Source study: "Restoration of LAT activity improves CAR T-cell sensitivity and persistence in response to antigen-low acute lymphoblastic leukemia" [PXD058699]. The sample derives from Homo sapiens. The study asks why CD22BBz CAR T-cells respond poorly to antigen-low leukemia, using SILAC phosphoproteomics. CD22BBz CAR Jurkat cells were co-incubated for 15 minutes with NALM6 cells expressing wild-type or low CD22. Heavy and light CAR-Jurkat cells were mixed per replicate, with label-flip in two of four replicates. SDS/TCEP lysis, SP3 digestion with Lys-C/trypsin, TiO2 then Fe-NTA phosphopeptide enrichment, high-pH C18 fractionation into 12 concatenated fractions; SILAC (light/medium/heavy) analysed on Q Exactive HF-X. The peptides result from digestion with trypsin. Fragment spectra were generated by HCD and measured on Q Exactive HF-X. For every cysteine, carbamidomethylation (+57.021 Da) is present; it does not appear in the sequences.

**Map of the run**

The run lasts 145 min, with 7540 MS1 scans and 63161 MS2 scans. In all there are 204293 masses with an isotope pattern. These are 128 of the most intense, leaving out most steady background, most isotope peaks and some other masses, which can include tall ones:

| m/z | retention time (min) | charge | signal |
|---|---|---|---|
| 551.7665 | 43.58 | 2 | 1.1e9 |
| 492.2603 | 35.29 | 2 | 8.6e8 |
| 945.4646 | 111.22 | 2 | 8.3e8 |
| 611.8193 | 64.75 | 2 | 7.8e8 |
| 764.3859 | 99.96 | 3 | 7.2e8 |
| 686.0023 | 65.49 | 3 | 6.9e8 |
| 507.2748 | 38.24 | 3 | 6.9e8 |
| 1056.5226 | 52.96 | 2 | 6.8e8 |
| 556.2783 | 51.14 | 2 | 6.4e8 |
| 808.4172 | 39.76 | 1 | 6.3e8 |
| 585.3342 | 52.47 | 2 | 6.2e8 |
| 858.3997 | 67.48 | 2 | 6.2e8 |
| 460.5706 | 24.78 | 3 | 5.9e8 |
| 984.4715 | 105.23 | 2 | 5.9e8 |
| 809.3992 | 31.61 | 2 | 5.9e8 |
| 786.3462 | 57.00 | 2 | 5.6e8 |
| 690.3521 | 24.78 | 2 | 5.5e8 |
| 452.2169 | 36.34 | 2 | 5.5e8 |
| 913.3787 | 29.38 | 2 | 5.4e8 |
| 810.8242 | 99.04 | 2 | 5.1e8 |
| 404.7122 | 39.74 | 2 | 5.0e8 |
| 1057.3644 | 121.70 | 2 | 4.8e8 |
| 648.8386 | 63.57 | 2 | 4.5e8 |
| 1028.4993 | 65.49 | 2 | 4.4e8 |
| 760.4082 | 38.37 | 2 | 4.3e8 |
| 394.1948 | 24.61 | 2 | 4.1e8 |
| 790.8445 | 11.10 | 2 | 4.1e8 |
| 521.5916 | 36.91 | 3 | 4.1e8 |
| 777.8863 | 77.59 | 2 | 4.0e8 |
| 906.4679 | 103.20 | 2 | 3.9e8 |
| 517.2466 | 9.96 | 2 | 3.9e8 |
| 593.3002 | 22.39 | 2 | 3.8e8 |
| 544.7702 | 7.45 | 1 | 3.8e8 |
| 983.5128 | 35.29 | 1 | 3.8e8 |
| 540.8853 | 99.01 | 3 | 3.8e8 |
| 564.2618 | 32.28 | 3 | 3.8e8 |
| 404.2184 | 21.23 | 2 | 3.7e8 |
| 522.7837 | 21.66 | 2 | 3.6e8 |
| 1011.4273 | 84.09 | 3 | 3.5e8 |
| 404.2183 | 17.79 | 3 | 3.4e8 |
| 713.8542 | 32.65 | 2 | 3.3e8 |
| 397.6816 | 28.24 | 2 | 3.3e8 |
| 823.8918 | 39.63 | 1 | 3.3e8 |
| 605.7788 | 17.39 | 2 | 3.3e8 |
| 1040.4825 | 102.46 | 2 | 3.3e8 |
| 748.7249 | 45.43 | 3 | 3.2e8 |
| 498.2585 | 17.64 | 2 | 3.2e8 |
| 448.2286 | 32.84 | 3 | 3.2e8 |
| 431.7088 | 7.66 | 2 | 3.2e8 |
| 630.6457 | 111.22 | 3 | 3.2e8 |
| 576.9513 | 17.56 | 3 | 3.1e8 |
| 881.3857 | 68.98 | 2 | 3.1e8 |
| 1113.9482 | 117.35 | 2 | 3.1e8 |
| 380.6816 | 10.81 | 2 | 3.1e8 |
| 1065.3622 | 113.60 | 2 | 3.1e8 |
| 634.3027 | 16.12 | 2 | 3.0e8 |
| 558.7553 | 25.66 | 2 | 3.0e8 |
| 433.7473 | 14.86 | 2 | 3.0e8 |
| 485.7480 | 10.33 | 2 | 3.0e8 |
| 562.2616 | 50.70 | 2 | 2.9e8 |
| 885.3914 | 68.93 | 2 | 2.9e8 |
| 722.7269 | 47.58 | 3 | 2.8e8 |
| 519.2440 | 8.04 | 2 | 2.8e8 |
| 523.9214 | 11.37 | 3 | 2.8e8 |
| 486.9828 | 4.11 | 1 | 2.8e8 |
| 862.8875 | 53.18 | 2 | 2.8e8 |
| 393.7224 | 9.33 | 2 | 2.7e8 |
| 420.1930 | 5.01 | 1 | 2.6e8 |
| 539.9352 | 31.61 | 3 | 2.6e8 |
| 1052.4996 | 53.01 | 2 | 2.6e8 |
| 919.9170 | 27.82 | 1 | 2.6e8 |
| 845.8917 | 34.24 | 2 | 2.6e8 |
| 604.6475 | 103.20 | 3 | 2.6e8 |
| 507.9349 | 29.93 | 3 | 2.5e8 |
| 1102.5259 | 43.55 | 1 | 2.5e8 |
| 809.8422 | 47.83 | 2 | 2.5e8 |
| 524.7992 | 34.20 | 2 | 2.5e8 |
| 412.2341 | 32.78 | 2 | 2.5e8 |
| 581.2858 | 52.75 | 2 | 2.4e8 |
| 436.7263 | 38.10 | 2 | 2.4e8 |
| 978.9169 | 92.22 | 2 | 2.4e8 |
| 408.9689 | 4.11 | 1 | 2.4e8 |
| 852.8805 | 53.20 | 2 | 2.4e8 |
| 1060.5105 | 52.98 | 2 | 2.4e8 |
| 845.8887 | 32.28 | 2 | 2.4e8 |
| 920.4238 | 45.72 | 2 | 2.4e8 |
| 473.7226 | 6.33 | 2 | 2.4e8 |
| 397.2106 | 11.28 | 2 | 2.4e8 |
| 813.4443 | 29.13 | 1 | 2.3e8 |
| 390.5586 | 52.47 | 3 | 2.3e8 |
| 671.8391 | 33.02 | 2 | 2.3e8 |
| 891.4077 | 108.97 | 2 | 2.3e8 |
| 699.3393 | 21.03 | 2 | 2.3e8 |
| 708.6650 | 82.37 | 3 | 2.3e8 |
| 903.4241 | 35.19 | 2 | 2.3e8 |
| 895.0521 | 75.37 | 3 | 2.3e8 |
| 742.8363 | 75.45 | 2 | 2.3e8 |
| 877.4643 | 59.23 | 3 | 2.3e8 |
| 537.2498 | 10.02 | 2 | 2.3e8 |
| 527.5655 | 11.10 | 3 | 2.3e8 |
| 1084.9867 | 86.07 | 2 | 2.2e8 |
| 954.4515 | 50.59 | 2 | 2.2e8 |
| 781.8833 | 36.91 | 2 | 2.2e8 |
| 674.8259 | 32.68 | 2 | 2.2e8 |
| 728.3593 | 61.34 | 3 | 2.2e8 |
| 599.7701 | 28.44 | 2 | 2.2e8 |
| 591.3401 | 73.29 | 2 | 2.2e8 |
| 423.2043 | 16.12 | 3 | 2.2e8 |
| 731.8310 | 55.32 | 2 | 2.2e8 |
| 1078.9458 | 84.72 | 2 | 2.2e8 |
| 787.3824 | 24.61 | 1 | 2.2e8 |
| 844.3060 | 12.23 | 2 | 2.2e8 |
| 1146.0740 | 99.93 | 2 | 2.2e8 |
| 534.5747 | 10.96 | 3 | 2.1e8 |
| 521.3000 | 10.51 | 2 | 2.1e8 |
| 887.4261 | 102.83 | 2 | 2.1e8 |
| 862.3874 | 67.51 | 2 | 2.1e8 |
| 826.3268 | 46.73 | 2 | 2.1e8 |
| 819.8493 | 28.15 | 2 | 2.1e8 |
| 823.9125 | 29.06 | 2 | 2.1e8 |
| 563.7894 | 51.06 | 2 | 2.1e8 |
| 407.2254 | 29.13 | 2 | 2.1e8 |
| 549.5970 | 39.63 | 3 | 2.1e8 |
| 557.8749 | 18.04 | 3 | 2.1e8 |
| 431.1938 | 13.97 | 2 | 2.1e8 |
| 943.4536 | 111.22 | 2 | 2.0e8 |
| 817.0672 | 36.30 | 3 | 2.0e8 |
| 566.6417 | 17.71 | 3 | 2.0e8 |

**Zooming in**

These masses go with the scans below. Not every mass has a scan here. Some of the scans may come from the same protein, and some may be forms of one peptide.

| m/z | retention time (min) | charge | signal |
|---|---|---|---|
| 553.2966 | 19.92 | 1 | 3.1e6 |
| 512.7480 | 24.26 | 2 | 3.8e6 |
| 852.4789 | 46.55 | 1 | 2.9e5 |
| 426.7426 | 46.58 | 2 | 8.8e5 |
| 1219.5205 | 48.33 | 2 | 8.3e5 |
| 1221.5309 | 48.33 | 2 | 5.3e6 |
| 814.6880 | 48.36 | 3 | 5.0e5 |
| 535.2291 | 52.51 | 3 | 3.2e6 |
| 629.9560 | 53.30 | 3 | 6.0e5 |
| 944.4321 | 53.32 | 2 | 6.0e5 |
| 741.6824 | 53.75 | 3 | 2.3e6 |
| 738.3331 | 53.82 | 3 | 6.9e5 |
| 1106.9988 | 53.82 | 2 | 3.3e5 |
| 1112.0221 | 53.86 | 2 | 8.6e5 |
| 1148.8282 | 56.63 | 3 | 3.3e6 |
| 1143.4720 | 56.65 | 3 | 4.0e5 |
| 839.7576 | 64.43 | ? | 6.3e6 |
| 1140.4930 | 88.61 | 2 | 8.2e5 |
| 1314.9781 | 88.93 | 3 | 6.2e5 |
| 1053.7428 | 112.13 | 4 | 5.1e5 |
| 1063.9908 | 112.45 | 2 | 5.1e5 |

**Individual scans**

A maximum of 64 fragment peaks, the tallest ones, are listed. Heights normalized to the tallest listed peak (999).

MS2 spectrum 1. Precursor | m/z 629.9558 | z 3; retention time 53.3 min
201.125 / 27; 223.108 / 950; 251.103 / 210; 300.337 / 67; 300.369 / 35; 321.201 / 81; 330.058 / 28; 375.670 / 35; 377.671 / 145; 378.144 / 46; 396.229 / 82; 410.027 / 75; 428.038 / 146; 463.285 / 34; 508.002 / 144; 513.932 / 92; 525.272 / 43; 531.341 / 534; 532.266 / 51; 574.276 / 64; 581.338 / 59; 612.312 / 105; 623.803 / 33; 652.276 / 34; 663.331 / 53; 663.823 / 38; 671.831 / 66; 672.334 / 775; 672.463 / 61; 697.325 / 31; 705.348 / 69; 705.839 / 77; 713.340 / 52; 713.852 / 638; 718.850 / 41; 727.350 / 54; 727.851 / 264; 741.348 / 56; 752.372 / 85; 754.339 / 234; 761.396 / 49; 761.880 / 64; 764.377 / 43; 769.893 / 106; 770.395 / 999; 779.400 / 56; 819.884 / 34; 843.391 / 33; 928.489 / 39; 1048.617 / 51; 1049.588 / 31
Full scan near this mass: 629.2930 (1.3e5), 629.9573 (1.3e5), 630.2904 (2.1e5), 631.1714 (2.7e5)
Ions assigned:
ion	m/z
a2	223.11
b2	251.10
int T[Phospho]PV	378.14
y3	396.23
y4	525.27
y9++	574.28
y5	612.31
y10++	623.80
y11-H2O++	663.33
y11-NH3++	663.82
y11++	672.33
y12-H3PO4++	713.85
y6	741.35
y13-H3PO4++	770.40
Proposed sequence: SYLT[Phospho]PVR[Label:13C(6)]DEESESQR[Label:13C(6)]
Match probability: 99%
Not ruled out: none found
Protein: Protein phosphatase 1 regulatory subunit 12A (PPP1R12A, O14974)

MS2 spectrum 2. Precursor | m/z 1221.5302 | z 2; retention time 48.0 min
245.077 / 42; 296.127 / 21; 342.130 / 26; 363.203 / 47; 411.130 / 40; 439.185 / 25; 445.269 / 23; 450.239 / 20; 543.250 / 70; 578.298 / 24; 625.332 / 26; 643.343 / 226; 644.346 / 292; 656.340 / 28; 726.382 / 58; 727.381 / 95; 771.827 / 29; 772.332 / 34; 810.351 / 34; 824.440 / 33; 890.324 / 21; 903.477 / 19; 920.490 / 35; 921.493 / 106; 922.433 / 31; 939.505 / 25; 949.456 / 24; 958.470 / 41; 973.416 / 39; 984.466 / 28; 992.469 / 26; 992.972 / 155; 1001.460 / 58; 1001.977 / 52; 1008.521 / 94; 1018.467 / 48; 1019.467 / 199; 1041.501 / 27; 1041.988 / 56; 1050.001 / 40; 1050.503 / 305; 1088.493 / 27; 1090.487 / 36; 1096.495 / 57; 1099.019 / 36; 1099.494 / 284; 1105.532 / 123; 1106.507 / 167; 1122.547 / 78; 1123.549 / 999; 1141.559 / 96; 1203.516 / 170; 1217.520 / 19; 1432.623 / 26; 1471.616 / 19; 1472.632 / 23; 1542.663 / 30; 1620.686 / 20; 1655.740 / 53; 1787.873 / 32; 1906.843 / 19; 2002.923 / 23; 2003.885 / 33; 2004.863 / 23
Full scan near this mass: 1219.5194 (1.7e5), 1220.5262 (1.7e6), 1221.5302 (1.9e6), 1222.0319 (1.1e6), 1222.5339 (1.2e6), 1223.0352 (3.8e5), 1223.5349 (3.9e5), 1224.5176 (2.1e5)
Ions assigned:
ion	m/z
b2	245.08
b3	342.13
int PPPA	363.20
y3	411.13
b4	439.19
y4-H3PO4	445.27
int PPPAS	450.24
y4	543.25
int PPPASQ	578.30
y5	656.34
y6	727.38
y19-H3PO4++	1001.98
y20-H3PO4++	1050.50
y20-H2O++	1090.49
y20++	1099.49
y10	1217.52
y12	1432.62
y14	1620.69
y17	1906.84
y19-H3PO4	2002.92
y18	2003.89
Proposed sequence: DEPPPASQSTSQDCSQALK[Label:2H(4)]QS[Phospho]P
Match probability: 99%
Not ruled out: none found
Protein: Transport and Golgi organization protein 1 homolog (MIA3, Q5JRA6)

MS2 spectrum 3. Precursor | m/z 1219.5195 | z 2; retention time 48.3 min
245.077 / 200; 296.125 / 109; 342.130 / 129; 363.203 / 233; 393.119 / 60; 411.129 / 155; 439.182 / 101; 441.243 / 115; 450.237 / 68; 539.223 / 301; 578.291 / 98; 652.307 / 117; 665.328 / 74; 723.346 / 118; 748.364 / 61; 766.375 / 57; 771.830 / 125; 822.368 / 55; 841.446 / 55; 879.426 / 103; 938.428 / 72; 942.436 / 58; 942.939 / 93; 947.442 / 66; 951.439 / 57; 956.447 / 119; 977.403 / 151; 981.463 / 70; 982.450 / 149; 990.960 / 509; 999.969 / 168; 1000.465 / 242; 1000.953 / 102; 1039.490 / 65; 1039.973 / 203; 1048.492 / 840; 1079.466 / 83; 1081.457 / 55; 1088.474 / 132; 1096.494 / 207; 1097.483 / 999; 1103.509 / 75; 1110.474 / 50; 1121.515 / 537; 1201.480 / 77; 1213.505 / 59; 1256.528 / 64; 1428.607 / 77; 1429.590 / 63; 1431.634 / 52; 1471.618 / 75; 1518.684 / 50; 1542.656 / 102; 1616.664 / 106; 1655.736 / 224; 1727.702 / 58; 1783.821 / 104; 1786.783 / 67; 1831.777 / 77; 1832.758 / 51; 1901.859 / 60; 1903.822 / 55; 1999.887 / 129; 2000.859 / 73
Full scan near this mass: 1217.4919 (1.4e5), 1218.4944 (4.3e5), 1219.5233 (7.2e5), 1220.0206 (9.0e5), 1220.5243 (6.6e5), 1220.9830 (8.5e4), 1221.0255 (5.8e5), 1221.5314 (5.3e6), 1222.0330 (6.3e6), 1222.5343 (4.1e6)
Against scan 2, this peptide measures about 4.02 Da lighter. Shared peaks include scan 2's b2, b3, b4 and y3. Shifted by that mass: that scan's y4 to 539.22, y5 to 652.31, y6 to 723.35, y10 to 1213.51, y12 to 1428.61.
Ions assigned:
ion	m/z
b2	245.08
b3	342.13
int PPPA	363.20
y3-H2O	393.12
y3	411.13
b4	439.18
y4-H3PO4	441.24
int PPPAS	450.24
y4	539.22
int PPPASQ	578.29
y5	652.31
y6	723.35
b8	822.37
y8	938.43
y18-H3PO4++	951.44
y19-H3PO4++	999.97
y19-H3PO4++ 13C	1000.47
y20-H3PO4++	1048.49
b11-H2O	1079.47
y9-NH3	1081.46
y20-H2O++	1088.47
b11	1097.48
y10	1213.51
y12	1428.61
y14-H3PO4	1518.68
y14	1616.66
y15-NH3	1727.70
y16	1831.78
y18-H3PO4	1901.86
Proposed sequence: DEPPPASQSTSQDCSQALKQS[Phospho]P
Match probability: 99%
Not ruled out: none found
Protein: Transport and Golgi organization protein 1 homolog (MIA3, Q5JRA6)

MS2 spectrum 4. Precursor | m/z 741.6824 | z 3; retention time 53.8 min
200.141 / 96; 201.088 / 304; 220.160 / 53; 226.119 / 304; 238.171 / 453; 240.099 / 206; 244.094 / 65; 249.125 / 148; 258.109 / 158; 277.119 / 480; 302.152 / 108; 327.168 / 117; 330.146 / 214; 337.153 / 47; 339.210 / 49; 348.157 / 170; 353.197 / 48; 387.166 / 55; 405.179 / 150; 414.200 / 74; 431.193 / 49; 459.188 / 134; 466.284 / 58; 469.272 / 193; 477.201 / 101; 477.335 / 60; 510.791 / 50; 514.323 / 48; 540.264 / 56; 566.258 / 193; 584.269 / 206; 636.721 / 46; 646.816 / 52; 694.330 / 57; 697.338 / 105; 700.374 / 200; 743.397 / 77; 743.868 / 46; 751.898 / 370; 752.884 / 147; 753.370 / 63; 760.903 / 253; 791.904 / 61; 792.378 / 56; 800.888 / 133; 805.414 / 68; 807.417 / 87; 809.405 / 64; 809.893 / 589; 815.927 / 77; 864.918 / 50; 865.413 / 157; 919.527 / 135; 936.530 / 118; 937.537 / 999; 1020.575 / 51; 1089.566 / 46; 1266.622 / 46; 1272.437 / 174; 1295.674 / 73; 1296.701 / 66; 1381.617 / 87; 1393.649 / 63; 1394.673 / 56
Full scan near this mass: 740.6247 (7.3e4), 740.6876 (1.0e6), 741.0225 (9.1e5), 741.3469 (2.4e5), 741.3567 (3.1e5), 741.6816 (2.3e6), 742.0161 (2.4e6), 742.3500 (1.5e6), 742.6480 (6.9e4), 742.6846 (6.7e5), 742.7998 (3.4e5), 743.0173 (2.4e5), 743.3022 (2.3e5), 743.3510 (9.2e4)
Ions assigned:
ion	m/z
b2	201.09
y2-H2O	220.16
int QP	226.12
y2	238.17
int EQ-H2O	240.10
int FE-CO	249.13
int EQ	258.11
int FE	277.12
int PQT	327.17
b3-H2O	330.15
b3	348.16
y3	353.20
int FEQ-H2O	387.17
int FEQ	405.18
int PQTS	414.20
b4-H2O	459.19
y4	466.28
y8++	469.27
b4	477.20
y9-H3PO4++	510.79
y11++	646.82
y12++	697.34
int PPR[Label:13C(6)]DLD	700.37
y14-H3PO4++	760.90
y14-H2O++	800.89
y14++	809.89
y15-H2O++	864.92
y15-NH3++	865.41
y8-H2O	919.53
y8	937.54
y9-H3PO4	1020.58
y12-H3PO4	1295.67
Proposed sequence: EAFEQPQTSST[Phospho]PPR[Label:13C(6)]DLDSK[Label:2H(4)]
Match probability: 95%
Not ruled out: none found
Protein: Dual specificity mitogen-activated protein kinase kinase 6 (MAP2K6, P52564)

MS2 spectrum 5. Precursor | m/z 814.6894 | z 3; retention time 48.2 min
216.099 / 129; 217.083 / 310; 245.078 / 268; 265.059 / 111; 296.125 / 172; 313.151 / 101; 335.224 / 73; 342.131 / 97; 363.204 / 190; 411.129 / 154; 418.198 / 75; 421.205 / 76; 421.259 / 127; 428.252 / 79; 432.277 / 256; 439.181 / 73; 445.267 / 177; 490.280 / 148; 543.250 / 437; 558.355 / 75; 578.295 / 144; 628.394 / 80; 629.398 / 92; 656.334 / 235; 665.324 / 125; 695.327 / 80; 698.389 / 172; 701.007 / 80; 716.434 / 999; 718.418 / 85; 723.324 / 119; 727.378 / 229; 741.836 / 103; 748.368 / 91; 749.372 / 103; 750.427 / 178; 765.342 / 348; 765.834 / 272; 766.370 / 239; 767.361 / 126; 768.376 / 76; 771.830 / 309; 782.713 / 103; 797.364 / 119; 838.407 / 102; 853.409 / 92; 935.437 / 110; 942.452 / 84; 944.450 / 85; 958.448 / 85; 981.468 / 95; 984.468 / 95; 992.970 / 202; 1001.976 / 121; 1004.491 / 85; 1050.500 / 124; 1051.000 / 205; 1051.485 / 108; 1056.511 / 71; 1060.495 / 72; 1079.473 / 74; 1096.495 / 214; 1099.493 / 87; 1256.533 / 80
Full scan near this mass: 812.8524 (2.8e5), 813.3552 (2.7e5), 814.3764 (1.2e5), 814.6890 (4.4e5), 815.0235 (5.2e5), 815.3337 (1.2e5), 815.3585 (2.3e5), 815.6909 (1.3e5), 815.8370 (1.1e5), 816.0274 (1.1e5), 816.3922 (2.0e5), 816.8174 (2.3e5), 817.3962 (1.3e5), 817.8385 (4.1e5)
The same neutral mass as scan 2, at another charge and at about the same time. Recurring here: that scan's b2, b3, b4, y3, y4, y5, y6 and y20++.
Ions assigned:
ion	m/z
a2	217.08
b2	245.08
y2-H2O	265.06
y3-H3PO4	313.15
b3	342.13
int PPPA	363.20
y3	411.13
b4	439.18
y4-H3PO4	445.27
y4	543.25
y5-H3PO4	558.36
int PPPASQ	578.30
y6-H3PO4	629.40
y5	656.33
y6	727.38
y7-NH3	838.41
y19-H3PO4++	1001.98
y20-H3PO4++	1050.50
y20-H3PO4++ 13C	1051.00
b11-H2O	1079.47
y20++	1099.49
Proposed sequence: DEPPPASQSTSQDCSQALK[Label:2H(4)]QS[Phospho]P
Match probability: 90%
Not ruled out: none found
Protein: Transport and Golgi organization protein 1 homolog (MIA3, Q5JRA6)

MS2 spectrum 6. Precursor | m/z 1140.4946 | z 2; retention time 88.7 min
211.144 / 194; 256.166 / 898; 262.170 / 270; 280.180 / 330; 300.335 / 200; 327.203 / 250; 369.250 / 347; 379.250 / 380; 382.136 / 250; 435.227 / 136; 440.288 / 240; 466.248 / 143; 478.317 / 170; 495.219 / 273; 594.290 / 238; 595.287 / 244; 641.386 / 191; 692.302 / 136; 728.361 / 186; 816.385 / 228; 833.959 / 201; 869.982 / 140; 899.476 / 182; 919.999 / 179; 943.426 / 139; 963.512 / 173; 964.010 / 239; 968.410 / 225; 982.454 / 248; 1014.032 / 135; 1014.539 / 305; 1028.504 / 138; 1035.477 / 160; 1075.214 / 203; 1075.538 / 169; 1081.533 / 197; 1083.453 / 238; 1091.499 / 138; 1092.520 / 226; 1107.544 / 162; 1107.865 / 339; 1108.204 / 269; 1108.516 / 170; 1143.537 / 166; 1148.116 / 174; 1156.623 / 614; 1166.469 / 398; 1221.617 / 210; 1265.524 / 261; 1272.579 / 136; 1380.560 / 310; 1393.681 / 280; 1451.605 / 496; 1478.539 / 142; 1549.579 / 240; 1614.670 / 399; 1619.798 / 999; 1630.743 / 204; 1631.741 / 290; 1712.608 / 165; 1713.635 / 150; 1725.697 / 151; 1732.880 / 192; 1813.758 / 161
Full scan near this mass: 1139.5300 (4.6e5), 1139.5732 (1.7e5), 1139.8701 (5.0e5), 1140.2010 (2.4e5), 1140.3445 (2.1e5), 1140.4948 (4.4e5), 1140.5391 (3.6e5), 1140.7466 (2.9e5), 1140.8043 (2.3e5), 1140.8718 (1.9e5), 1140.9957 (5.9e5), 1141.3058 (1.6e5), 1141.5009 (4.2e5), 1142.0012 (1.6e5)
Ions assigned:
ion	m/z
b3	256.17
y2-H2O	262.17
y2	280.18
b4	369.25
b5	440.29
y4	466.25
y5	595.29
y6-H2O	692.30
b9-H2O	899.48
y8	968.41
precursor-H3PO4++	1091.50
y10-H3PO4	1166.47
y11-H3PO4	1265.52
y12-H3PO4	1380.56
y13-H3PO4	1451.61
y12	1478.54
y13	1549.58
y14-H3PO4	1614.67
y16-H3PO4	1813.76
Proposed sequence: AALLAQYADVT[Phospho]DEEDEADEK[Label:2H(4)]
Match probability: 99%
Not ruled out: none found
Protein: Coiled-coil domain-containing protein 43 (CCDC43, Q96MW1)

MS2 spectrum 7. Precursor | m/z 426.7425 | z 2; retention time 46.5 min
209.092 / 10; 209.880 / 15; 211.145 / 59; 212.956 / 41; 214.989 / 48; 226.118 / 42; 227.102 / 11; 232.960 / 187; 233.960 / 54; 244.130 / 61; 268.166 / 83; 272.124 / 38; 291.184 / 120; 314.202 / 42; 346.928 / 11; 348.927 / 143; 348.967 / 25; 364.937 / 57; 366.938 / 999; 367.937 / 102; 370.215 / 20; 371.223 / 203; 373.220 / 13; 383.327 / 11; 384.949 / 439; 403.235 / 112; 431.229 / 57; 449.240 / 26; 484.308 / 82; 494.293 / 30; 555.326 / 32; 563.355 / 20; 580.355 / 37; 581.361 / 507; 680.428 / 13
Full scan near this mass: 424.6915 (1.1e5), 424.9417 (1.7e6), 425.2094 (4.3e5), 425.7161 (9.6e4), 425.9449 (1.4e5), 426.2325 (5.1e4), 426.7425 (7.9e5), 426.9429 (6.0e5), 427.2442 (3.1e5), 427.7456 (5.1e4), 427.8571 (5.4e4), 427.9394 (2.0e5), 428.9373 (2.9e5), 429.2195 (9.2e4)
Ions assigned:
ion	m/z
a3	244.13
int PIG	268.17
b3	272.12
y5++	291.18
y2	314.20
y3	371.22
int PIGY	431.23
y4	484.31
y5	581.36
y6	680.43
Proposed sequence: DGVPIGYK[Label:2H(4)]
Match probability: 99%
Not ruled out: none found
Protein: Peptidyl-prolyl cis-trans isomerase H (PPIH, O43447)

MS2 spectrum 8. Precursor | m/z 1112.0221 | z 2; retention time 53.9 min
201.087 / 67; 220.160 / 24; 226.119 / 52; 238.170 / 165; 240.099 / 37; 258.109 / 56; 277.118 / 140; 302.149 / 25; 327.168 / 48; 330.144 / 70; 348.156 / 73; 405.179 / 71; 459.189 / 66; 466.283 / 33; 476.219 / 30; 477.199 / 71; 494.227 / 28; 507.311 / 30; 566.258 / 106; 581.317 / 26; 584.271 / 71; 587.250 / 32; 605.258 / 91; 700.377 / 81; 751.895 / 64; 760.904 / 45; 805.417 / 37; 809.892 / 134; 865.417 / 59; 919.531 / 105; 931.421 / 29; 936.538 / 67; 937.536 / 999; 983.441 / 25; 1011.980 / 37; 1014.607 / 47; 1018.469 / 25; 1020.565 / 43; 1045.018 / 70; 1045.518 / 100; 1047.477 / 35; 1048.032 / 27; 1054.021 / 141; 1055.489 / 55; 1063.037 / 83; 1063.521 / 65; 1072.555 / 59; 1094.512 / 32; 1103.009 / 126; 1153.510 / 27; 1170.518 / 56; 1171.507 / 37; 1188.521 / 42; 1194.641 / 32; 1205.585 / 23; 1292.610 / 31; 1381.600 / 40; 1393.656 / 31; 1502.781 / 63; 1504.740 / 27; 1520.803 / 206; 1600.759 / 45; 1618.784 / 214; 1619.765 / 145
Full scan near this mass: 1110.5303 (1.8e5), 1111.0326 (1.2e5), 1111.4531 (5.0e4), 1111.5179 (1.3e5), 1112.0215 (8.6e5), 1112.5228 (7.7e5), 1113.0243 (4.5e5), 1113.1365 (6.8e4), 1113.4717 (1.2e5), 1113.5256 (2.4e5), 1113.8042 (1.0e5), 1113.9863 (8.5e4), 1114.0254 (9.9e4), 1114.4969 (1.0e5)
The same neutral mass as scan 4, in a different charge state and at about the same time. Recurring here: that scan's b2, b3, b4, y2, y4, y8 and y14++.
Ions assigned:
ion	m/z
b2	201.09
y2-H2O	220.16
int QP	226.12
y2	238.17
int EQ-H2O	240.10
int EQ	258.11
int FE	277.12
int PQT	327.17
b3-H2O	330.14
b3	348.16
int FEQ	405.18
b4-H2O	459.19
y4	466.28
int AFEQ	476.22
b4	477.20
y5	581.32
b5-H2O	587.25
b5	605.26
int PPR[Label:13C(6)]DLD	700.38
y14-H3PO4++	760.90
y14++	809.89
y15-NH3++	865.42
y8-H2O	919.53
b8	931.42
y8	937.54
y17++	1011.98
y9-H3PO4	1020.57
precursor-H3PO4++	1063.04
precursor-H2O++	1103.01
b11-H3PO4	1188.52
y11-H3PO4	1194.64
y10	1205.59
y11	1292.61
y12	1393.66
y14-H3PO4	1520.80
y14-H2O	1600.76
y14	1618.78
Proposed sequence: EAFEQPQTSST[Phospho]PPR[Label:13C(6)]DLDSK[Label:2H(4)]
Match probability: 95%
Not ruled out: none found
Protein: Dual specificity mitogen-activated protein kinase kinase 6 (MAP2K6, P52564)

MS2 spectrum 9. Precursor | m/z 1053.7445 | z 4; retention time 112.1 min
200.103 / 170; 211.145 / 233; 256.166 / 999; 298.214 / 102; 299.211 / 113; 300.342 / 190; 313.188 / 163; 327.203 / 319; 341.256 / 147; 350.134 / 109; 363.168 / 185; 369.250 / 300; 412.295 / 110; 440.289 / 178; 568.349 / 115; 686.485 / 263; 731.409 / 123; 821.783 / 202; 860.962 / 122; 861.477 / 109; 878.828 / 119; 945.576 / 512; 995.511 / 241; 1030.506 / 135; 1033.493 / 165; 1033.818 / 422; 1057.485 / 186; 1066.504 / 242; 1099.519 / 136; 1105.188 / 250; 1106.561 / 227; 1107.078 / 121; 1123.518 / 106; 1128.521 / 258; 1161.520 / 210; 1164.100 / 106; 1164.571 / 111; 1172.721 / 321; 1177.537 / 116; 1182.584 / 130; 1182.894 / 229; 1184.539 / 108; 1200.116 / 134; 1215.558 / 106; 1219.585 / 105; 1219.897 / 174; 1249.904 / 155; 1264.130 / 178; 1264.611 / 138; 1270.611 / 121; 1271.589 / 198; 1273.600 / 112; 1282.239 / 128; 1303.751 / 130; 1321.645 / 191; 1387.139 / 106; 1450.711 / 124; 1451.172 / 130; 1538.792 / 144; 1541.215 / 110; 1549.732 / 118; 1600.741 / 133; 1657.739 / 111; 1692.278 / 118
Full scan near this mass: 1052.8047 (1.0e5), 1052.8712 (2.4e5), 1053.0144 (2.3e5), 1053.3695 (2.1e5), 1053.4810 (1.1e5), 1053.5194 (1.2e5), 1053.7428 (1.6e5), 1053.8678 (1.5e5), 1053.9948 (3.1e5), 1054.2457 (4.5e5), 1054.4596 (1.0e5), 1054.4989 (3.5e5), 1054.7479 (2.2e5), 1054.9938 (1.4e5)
Against scan 6, this peptide measures about 1931.97 Da heavier. Recurring here: that scan's b3, b4 and b5.
Ions assigned:
ion	m/z
b3	256.17
int ALL	298.21
int LAQ	313.19
a4	341.26
int YAD	350.13
int AQY	363.17
b4	369.25
a5	412.30
b5	440.29
b6	568.35
y5	686.49
b7	731.41
y16++	860.96
y8	945.58
y20++	1106.56
y21++	1164.10
y10	1172.72
y32+++	1215.56
y23++	1264.13
y11	1303.75
y24++	1321.65
y26++	1450.71
y28-H3PO4++	1549.73
y31-H3PO4++	1692.28
Proposed sequence: AALLAQYADVT[Phospho]DEEDEADEK[Label:2H(4)]DDSGATTMNIGSDK[Label:2H(4)]LLFR[Label:13C(6)]
Match probability: 85%
Not ruled out: none found
Protein: Coiled-coil domain-containing protein 43 (CCDC43, Q96MW1)

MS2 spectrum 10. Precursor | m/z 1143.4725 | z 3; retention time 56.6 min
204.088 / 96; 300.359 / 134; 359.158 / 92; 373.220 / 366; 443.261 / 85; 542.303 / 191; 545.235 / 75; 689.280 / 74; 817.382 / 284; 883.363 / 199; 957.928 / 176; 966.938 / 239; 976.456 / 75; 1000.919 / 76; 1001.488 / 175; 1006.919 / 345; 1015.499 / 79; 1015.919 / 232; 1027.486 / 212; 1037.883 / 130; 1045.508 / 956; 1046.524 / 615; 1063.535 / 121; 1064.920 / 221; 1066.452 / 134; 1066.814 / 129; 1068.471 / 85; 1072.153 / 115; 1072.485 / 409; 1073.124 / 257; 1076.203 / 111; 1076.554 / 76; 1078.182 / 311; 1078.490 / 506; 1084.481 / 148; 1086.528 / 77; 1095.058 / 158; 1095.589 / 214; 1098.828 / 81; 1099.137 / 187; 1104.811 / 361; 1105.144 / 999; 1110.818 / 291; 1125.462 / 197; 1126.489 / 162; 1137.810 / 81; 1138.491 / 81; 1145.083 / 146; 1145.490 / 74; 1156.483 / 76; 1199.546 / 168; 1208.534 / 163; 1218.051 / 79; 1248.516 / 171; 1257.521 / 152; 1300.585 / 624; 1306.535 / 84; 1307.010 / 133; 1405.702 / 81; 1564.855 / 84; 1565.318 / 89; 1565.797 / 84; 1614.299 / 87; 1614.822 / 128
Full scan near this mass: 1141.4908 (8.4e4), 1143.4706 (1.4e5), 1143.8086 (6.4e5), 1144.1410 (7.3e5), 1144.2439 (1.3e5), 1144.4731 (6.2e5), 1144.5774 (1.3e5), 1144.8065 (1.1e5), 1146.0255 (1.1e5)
Ions assigned:
ion	m/z
int SAEA	359.16
y3	373.22
b5	545.24
b7	689.28
b8	817.38
b10	1001.49
y20-H3PO4++	1015.92
y20++	1064.92
precursor-H3PO4+++	1110.82
precursor-NH3+++	1137.81
y25-H3PO4++	1257.52
b13	1300.59
y25++	1306.54
Proposed sequence: WSAEASGKPSPSDPGSGTATMMNSSS[Phospho]RGSS[Phospho]PTR
Match probability: 10%
Not ruled out: WSAEASGKPSPSDPGSGTATMMNSS[Phospho]SRGSS[Phospho]PTR, 10%; WSAEASGKPSPSDPGSGTATMMNS[Phospho]SSRGSS[Phospho]PTR, 10%; WSAEASGKPSPSDPGSGTATMMNSSSRGS[Phospho]S[Phospho]PTR, 5%
Protein: Transport and Golgi organization protein 1 homolog (MIA3, Q5JRA6), if the peptide is right

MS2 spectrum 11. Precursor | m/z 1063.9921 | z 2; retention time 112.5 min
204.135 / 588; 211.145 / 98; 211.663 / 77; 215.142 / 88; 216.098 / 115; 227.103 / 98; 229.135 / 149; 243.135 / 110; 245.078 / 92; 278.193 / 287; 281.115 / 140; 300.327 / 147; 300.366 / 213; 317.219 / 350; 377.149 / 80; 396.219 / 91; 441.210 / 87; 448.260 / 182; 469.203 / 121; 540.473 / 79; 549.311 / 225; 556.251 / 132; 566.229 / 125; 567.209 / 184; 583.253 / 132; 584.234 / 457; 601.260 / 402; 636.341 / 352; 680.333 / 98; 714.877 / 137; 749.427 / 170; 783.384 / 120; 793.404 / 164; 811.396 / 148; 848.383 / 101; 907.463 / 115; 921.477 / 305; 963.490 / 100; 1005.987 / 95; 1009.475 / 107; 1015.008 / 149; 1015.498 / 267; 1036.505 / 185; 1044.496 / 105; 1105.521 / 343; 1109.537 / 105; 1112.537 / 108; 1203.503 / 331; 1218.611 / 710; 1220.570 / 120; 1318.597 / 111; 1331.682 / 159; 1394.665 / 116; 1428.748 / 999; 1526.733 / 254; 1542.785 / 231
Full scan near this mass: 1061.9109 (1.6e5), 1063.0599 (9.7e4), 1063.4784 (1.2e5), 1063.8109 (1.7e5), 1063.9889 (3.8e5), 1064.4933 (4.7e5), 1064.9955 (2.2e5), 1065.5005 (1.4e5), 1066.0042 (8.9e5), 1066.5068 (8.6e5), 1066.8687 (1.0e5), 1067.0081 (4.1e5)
Ions assigned:
ion	m/z
y2	204.14
int PL	211.15
int SQ	216.10
y3	317.22
y4	448.26
b5-H2O	469.20
y5	549.31
b6-H2O	583.25
b6-NH3	584.23
b6	601.26
y6	636.34
y14-H3PO4++	714.88
y7	749.43
b8	811.40
b9-NH3	907.46
y9	921.48
precursor-H3PO4++	1015.01
y10	1036.51
y11-H3PO4	1105.52
y11	1203.50
y12-H3PO4	1218.61
y13-H3PO4	1331.68
y14-H3PO4	1428.75
y14	1526.73
y15-H3PO4	1542.79
Proposed sequence: VGDSQNPLLS[Phospho]DGDLSTMIGK
Match probability: 99%
Not ruled out: none found
Protein: Transcription initiation factor IIB (GTF2B, Q00403)

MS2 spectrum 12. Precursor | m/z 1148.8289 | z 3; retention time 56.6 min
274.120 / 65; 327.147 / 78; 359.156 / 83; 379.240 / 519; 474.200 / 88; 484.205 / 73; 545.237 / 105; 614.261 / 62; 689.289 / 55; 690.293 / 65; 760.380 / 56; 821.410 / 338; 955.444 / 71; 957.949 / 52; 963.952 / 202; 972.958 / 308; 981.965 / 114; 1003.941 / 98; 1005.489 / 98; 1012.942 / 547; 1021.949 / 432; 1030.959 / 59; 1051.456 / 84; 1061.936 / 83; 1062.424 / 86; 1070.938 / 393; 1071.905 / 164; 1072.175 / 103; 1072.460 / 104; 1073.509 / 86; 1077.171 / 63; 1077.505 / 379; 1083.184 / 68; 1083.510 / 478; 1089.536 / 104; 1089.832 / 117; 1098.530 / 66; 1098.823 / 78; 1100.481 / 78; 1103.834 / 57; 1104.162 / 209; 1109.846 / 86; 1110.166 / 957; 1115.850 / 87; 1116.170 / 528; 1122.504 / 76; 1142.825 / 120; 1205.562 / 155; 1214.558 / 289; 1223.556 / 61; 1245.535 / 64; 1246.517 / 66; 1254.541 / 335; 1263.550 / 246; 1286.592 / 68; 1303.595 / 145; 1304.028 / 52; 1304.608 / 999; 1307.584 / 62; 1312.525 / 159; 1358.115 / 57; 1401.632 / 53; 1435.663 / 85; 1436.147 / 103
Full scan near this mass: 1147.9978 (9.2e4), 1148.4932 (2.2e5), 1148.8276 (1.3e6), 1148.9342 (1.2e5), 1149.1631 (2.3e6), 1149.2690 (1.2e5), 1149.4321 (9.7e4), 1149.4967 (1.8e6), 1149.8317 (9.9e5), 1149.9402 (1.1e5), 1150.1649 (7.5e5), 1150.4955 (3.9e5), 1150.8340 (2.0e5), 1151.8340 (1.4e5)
Ions assigned:
ion	m/z
b2	274.12
b3-H2O	327.15
int SAEA	359.16
y3	379.24
b4	474.20
int PSPSD	484.21
b5	545.24
b6-H2O	614.26
b7	689.29
y6	690.29
b8	821.41
b10	1005.49
y20-H3PO4++	1021.95
y20-H2O++	1061.94
y20-NH3++	1062.42
y20++	1070.94
precursor-H3PO4+++	1116.17
precursor-H2O+++	1142.83
y25-H3PO4++	1263.55
b13-H2O	1286.59
y25-NH3++	1304.03
b13	1304.61
y25++	1312.53
y27-H3PO4++	1358.12
Proposed sequence: WSAEASGK[Label:2H(4)]PSPSDPGSGTATMMNSS[Phospho]SR[Label:13C(6)]GSS[Phospho]PTR[Label:13C(6)]
Match probability: 15%
Not ruled out: WSAEASGK[Label:2H(4)]PSPSDPGSGTATMMNS[Phospho]SSR[Label:13C(6)]GSS[Phospho]PTR[Label:13C(6)], 15%; WSAEASGK[Label:2H(4)]PSPSDPGSGTATMMNSSS[Phospho]R[Label:13C(6)]GSS[Phospho]PTR[Label:13C(6)], 15%; WSAEASGK[Label:2H(4)]PSPSDPGS[Phospho]GTATMMNSSSR[Label:13C(6)]GSS[Phospho]PTR[Label:13C(6)], 10%
Protein: Transport and Golgi organization protein 1 homolog (MIA3, Q5JRA6), if the peptide is right

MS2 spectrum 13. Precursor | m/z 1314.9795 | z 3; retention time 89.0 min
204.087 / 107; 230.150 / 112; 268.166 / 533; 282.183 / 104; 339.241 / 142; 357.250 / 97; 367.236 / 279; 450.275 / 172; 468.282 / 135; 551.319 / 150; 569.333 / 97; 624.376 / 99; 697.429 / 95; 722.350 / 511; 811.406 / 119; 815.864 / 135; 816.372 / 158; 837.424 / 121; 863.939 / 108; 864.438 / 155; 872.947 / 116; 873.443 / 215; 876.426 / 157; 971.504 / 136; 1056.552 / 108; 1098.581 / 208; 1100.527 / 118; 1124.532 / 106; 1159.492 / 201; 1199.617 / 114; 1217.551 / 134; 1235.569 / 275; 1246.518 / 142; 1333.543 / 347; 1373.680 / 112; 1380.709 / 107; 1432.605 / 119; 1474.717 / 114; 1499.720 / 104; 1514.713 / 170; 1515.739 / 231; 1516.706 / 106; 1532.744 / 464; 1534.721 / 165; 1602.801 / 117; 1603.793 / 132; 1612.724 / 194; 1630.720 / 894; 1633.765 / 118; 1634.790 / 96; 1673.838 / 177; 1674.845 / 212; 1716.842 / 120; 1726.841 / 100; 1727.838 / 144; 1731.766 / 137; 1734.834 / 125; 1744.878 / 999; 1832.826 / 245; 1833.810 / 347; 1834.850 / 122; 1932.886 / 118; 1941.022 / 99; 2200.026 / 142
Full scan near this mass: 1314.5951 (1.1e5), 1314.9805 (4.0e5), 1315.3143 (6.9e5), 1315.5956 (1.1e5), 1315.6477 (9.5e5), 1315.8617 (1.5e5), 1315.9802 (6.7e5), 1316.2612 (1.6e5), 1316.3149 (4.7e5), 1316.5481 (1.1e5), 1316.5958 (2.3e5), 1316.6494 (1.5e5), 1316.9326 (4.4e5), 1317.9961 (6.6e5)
Ions assigned:
ion	m/z
b2	230.15
int APV	268.17
int PLA	282.18
y3-H2O	339.24
y3	357.25
int PVAV	367.24
int PLASV	468.28
int PLASVT	569.33
y6-H3PO4	624.38
b7	697.43
y6	722.35
y15++	815.86
y15++ 13C	816.37
b17++	837.42
b18-H2O++	863.94
b18-NH3++	864.44
b18++	872.95
b18++ 13C	873.44
y8-H3PO4	876.43
b11	1098.58
y10	1159.49
b12	1199.62
y12-H3PO4	1235.57
y11	1246.52
y12	1333.54
b14	1373.68
y13	1432.61
y15-H3PO4	1532.74
b16	1602.80
b16 13C	1603.79
y15-H2O	1612.72
y15	1630.72
y16-H3PO4	1633.77
b17	1673.84
b17 13C	1674.85
b18-H2O	1726.84
b18-NH3	1727.84
y16	1731.77
y17-H3PO4	1734.83
b18	1744.88
y17	1832.83
b20	1941.02
Proposed sequence: TKPLASVTNAN[Deamidated]TSSTQAAPVAVTTPTVSSGQAT[Phospho]PT[Phospho]SPIK
Match probability: 55%
Not ruled out: TKPLASVTN[Deamidated]ANTSSTQAAPVAVTTPTVSSGQAT[Phospho]PT[Phospho]SPIK, 35%
Protein: Protein phosphatase 1 regulatory subunit 12A (PPP1R12A, O14974)

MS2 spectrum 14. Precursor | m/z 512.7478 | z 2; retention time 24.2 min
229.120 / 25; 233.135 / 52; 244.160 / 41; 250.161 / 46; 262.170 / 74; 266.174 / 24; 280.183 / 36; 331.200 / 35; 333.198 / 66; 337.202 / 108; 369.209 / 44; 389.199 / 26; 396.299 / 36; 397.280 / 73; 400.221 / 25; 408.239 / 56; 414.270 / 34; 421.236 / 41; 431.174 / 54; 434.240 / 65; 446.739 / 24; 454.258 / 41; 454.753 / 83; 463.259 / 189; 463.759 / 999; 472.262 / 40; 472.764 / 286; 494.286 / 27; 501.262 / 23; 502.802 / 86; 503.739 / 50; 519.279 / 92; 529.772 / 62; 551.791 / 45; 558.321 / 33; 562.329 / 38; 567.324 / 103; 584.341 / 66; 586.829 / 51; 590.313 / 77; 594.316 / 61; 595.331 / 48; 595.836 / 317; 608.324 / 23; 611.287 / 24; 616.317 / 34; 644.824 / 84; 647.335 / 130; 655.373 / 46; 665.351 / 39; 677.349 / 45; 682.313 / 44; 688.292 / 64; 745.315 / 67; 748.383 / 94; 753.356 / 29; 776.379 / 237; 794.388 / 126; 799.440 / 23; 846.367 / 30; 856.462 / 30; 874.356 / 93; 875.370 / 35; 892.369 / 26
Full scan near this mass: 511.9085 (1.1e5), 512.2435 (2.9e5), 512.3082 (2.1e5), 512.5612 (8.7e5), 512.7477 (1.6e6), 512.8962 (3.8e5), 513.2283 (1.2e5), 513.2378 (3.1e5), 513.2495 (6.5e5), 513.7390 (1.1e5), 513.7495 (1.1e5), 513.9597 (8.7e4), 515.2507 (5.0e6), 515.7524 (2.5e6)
Ions assigned:
ion	m/z
b2-NH3	233.14
b2	250.16
y2-H2O	262.17
y2	280.18
b3-H3PO4	333.20
y3	337.20
y4	408.24
b3	431.17
precursor-H3PO4++	463.76
precursor-H2O++	503.74
b4-H3PO4	519.28
b5-H3PO4	590.31
y5	594.32
b6-H3PO4	647.34
y6-H3PO4	677.35
b5	688.29
b6	745.32
b7-H3PO4	776.38
b7	874.36
Proposed sequence: SR[Label:13C(6)]T[Phospho]WAGEK[Label:2H(4)]
Match probability: 98%
Not ruled out: none found
Protein: M-phase inducer phosphatase 1 (CDC25A, P30304)

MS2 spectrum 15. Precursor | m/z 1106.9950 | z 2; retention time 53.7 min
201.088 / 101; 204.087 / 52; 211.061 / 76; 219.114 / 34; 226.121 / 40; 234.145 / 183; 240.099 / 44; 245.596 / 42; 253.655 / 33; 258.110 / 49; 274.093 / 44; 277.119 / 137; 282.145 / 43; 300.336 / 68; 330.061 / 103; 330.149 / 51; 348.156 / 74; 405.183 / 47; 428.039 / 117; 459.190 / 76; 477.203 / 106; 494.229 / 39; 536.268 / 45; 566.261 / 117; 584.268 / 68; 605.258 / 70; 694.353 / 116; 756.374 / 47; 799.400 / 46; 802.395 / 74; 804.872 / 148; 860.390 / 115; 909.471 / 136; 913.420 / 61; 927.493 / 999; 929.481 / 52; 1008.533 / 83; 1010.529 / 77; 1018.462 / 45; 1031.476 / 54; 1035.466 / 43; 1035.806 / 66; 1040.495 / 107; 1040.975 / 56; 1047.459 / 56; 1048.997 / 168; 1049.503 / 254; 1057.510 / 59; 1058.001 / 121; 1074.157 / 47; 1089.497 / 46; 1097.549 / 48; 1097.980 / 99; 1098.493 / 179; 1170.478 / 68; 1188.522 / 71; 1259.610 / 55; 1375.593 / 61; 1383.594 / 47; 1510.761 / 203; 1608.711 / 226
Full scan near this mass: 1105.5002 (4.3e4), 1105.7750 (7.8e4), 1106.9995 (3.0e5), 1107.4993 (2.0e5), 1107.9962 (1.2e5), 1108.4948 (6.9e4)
Compared with scan 4, the neutral mass is about 10.05 Da lighter. Shared peaks include that scan's b2, b3 and b4. Shifted by that mass, divided by the ion's charge: scan 4's y8 to 927.49, y14++ to 804.87.
Ions assigned:
ion	m/z
b2	201.09
int AF	219.11
int QP	226.12
y2	234.15
int EQ-H2O	240.10
int EQ	258.11
int FE	277.12
b3-H2O	330.15
b3	348.16
b4-H2O	459.19
b4	477.20
b5	605.26
int PPRDLD	694.35
y14++	804.87
y15-NH3++	860.39
y8-H2O	909.47
b8-H2O	913.42
y8	927.49
y9-H3PO4	1010.53
b9	1018.46
precursor-H3PO4++	1058.00
y10-H3PO4	1097.55
precursor-H2O++	1097.98
precursor-NH3++	1098.49
b11-H3PO4	1188.52
y12	1383.59
y14-H3PO4	1510.76
y14	1608.71
Proposed sequence: EAFEQPQTSST[Phospho]PPRDLDSK
Match probability: 95%
Not ruled out: none found
Protein: Dual specificity mitogen-activated protein kinase kinase 6 (MAP2K6, P52564)

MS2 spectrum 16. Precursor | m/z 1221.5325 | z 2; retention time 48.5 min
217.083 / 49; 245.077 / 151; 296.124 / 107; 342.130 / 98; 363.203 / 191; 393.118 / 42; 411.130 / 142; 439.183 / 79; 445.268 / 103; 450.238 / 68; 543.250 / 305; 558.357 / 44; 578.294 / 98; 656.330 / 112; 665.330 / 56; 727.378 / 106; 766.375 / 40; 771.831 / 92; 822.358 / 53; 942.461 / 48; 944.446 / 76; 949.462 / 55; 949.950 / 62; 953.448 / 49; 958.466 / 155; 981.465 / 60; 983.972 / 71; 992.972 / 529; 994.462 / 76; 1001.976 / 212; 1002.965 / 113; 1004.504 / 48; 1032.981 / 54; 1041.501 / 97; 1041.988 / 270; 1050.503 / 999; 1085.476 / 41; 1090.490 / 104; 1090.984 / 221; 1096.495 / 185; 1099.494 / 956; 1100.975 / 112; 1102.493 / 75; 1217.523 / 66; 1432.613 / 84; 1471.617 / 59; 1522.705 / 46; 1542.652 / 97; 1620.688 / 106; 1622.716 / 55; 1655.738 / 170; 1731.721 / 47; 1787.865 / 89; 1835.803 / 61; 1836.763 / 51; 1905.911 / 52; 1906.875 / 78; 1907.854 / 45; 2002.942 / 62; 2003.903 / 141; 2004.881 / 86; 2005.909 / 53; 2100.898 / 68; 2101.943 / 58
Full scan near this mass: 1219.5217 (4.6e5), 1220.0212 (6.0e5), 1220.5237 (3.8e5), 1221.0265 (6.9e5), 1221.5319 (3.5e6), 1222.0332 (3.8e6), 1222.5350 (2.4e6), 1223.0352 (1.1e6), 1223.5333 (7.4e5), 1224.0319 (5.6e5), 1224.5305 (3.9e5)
The same neutral mass as scan 5, in a different charge state and at about the same time. Recurring here: scan 5's b2, b3, b4, y3, y4, y5, y6 and y20++.
Ions assigned:
ion	m/z
a2	217.08
b2	245.08
b3	342.13
int PPPA	363.20
y3-H2O	393.12
y3	411.13
b4	439.18
y4-H3PO4	445.27
int PPPAS	450.24
y4	543.25
y5-H3PO4	558.36
int PPPASQ	578.29
y5	656.33
y6	727.38
b8	822.36
y8	942.46
y18-H3PO4++	953.45
y19-H3PO4++	1001.98
y9-H3PO4	1004.50
y20-H3PO4++	1050.50
y9-NH3	1085.48
y20-H2O++	1090.49
y20-NH3++	1090.98
y20++	1099.49
y9	1102.49
y10	1217.52
y12	1432.61
y14-H3PO4	1522.71
y14	1620.69
y15-NH3	1731.72
y16	1835.80
y18-H3PO4	1905.91
y19-H3PO4	2002.94
y18	2003.90
y19	2100.90
Proposed sequence: DEPPPASQSTSQDCSQALK[Label:2H(4)]QS[Phospho]P
Match probability: 99%
Not ruled out: none found
Protein: Transport and Golgi organization protein 1 homolog (MIA3, Q5JRA6)

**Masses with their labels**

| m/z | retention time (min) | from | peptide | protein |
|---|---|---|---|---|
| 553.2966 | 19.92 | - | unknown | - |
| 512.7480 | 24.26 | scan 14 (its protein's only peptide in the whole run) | SR[Label:13C(6)]T[Phospho]WAGEK[Label:2H(4)] | CDC25A (rests on one peptide) |
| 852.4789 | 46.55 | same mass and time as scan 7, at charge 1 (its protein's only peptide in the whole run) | DGVPIGYK[Label:2H(4)] | PPIH (rests on one peptide) |
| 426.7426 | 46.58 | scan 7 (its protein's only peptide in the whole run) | DGVPIGYK[Label:2H(4)] | PPIH (rests on one peptide) |
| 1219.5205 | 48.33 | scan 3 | DEPPPASQSTSQDCSQALKQS[Phospho]P | MIA3 |
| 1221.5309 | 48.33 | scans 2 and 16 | DEPPPASQSTSQDCSQALK[Label:2H(4)]QS[Phospho]P | MIA3 |
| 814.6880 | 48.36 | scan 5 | DEPPPASQSTSQDCSQALK[Label:2H(4)]QS[Phospho]P | MIA3 |
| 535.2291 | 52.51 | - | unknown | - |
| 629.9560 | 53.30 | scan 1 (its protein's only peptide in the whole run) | SYLT[Phospho]PVR[Label:13C(6)]DEESESQR[Label:13C(6)] | PPP1R12A (rests on one peptide) |
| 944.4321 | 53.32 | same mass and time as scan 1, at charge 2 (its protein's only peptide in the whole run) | SYLT[Phospho]PVR[Label:13C(6)]DEESESQR[Label:13C(6)] | PPP1R12A (rests on one peptide) |
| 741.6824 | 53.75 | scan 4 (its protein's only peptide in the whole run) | EAFEQPQTSST[Phospho]PPR[Label:13C(6)]DLDSK[Label:2H(4)] | MAP2K6 (rests on one peptide) |
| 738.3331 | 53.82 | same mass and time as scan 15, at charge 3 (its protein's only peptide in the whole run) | EAFEQPQTSST[Phospho]PPRDLDSK | MAP2K6 (rests on one peptide) |
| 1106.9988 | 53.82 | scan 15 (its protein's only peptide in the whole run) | EAFEQPQTSST[Phospho]PPRDLDSK | MAP2K6 (rests on one peptide) |
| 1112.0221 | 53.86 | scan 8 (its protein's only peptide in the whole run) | EAFEQPQTSST[Phospho]PPR[Label:13C(6)]DLDSK[Label:2H(4)] | MAP2K6 (rests on one peptide) |
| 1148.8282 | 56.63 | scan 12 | WSAEASGK[Label:2H(4)]PSPSDPGSGTATMMNSS[Phospho]SR[Label:13C(6)]GSS[Phospho]PTR[Label:13C(6)] (only a guess) | MIA3, if the peptide is right |
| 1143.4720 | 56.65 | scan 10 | WSAEASGKPSPSDPGSGTATMMNSSS[Phospho]RGSS[Phospho]PTR (only a guess) | MIA3, if the peptide is right |
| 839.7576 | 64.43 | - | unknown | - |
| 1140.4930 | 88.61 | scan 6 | AALLAQYADVT[Phospho]DEEDEADEK[Label:2H(4)] | CCDC43 |
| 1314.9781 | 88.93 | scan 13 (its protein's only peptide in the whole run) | TKPLASVTNAN[Deamidated]TSSTQAAPVAVTTPTVSSGQAT[Phospho]PT[Phospho]SPIK (uncertain) | PPP1R12A (rests on one peptide) |
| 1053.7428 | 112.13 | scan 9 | AALLAQYADVT[Phospho]DEEDEADEK[Label:2H(4)]DDSGATTMNIGSDK[Label:2H(4)]LLFR[Label:13C(6)] | CCDC43 |
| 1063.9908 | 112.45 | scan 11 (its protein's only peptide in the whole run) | VGDSQNPLLS[Phospho]DGDLSTMIGK | GTF2B (rests on one peptide) |

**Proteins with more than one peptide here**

- Scans 1 and 13: 2 peptides of Protein phosphatase 1 regulatory subunit 12A (PPP1R12A, O14974). These scans cover residues 374-412 and 668-682 of its 1030 residues.
- Scans 6 and 9: 2 peptides of Coiled-coil domain-containing protein 43 (CCDC43, Q96MW1). These scans cover residues 129-166 of its 224 residues.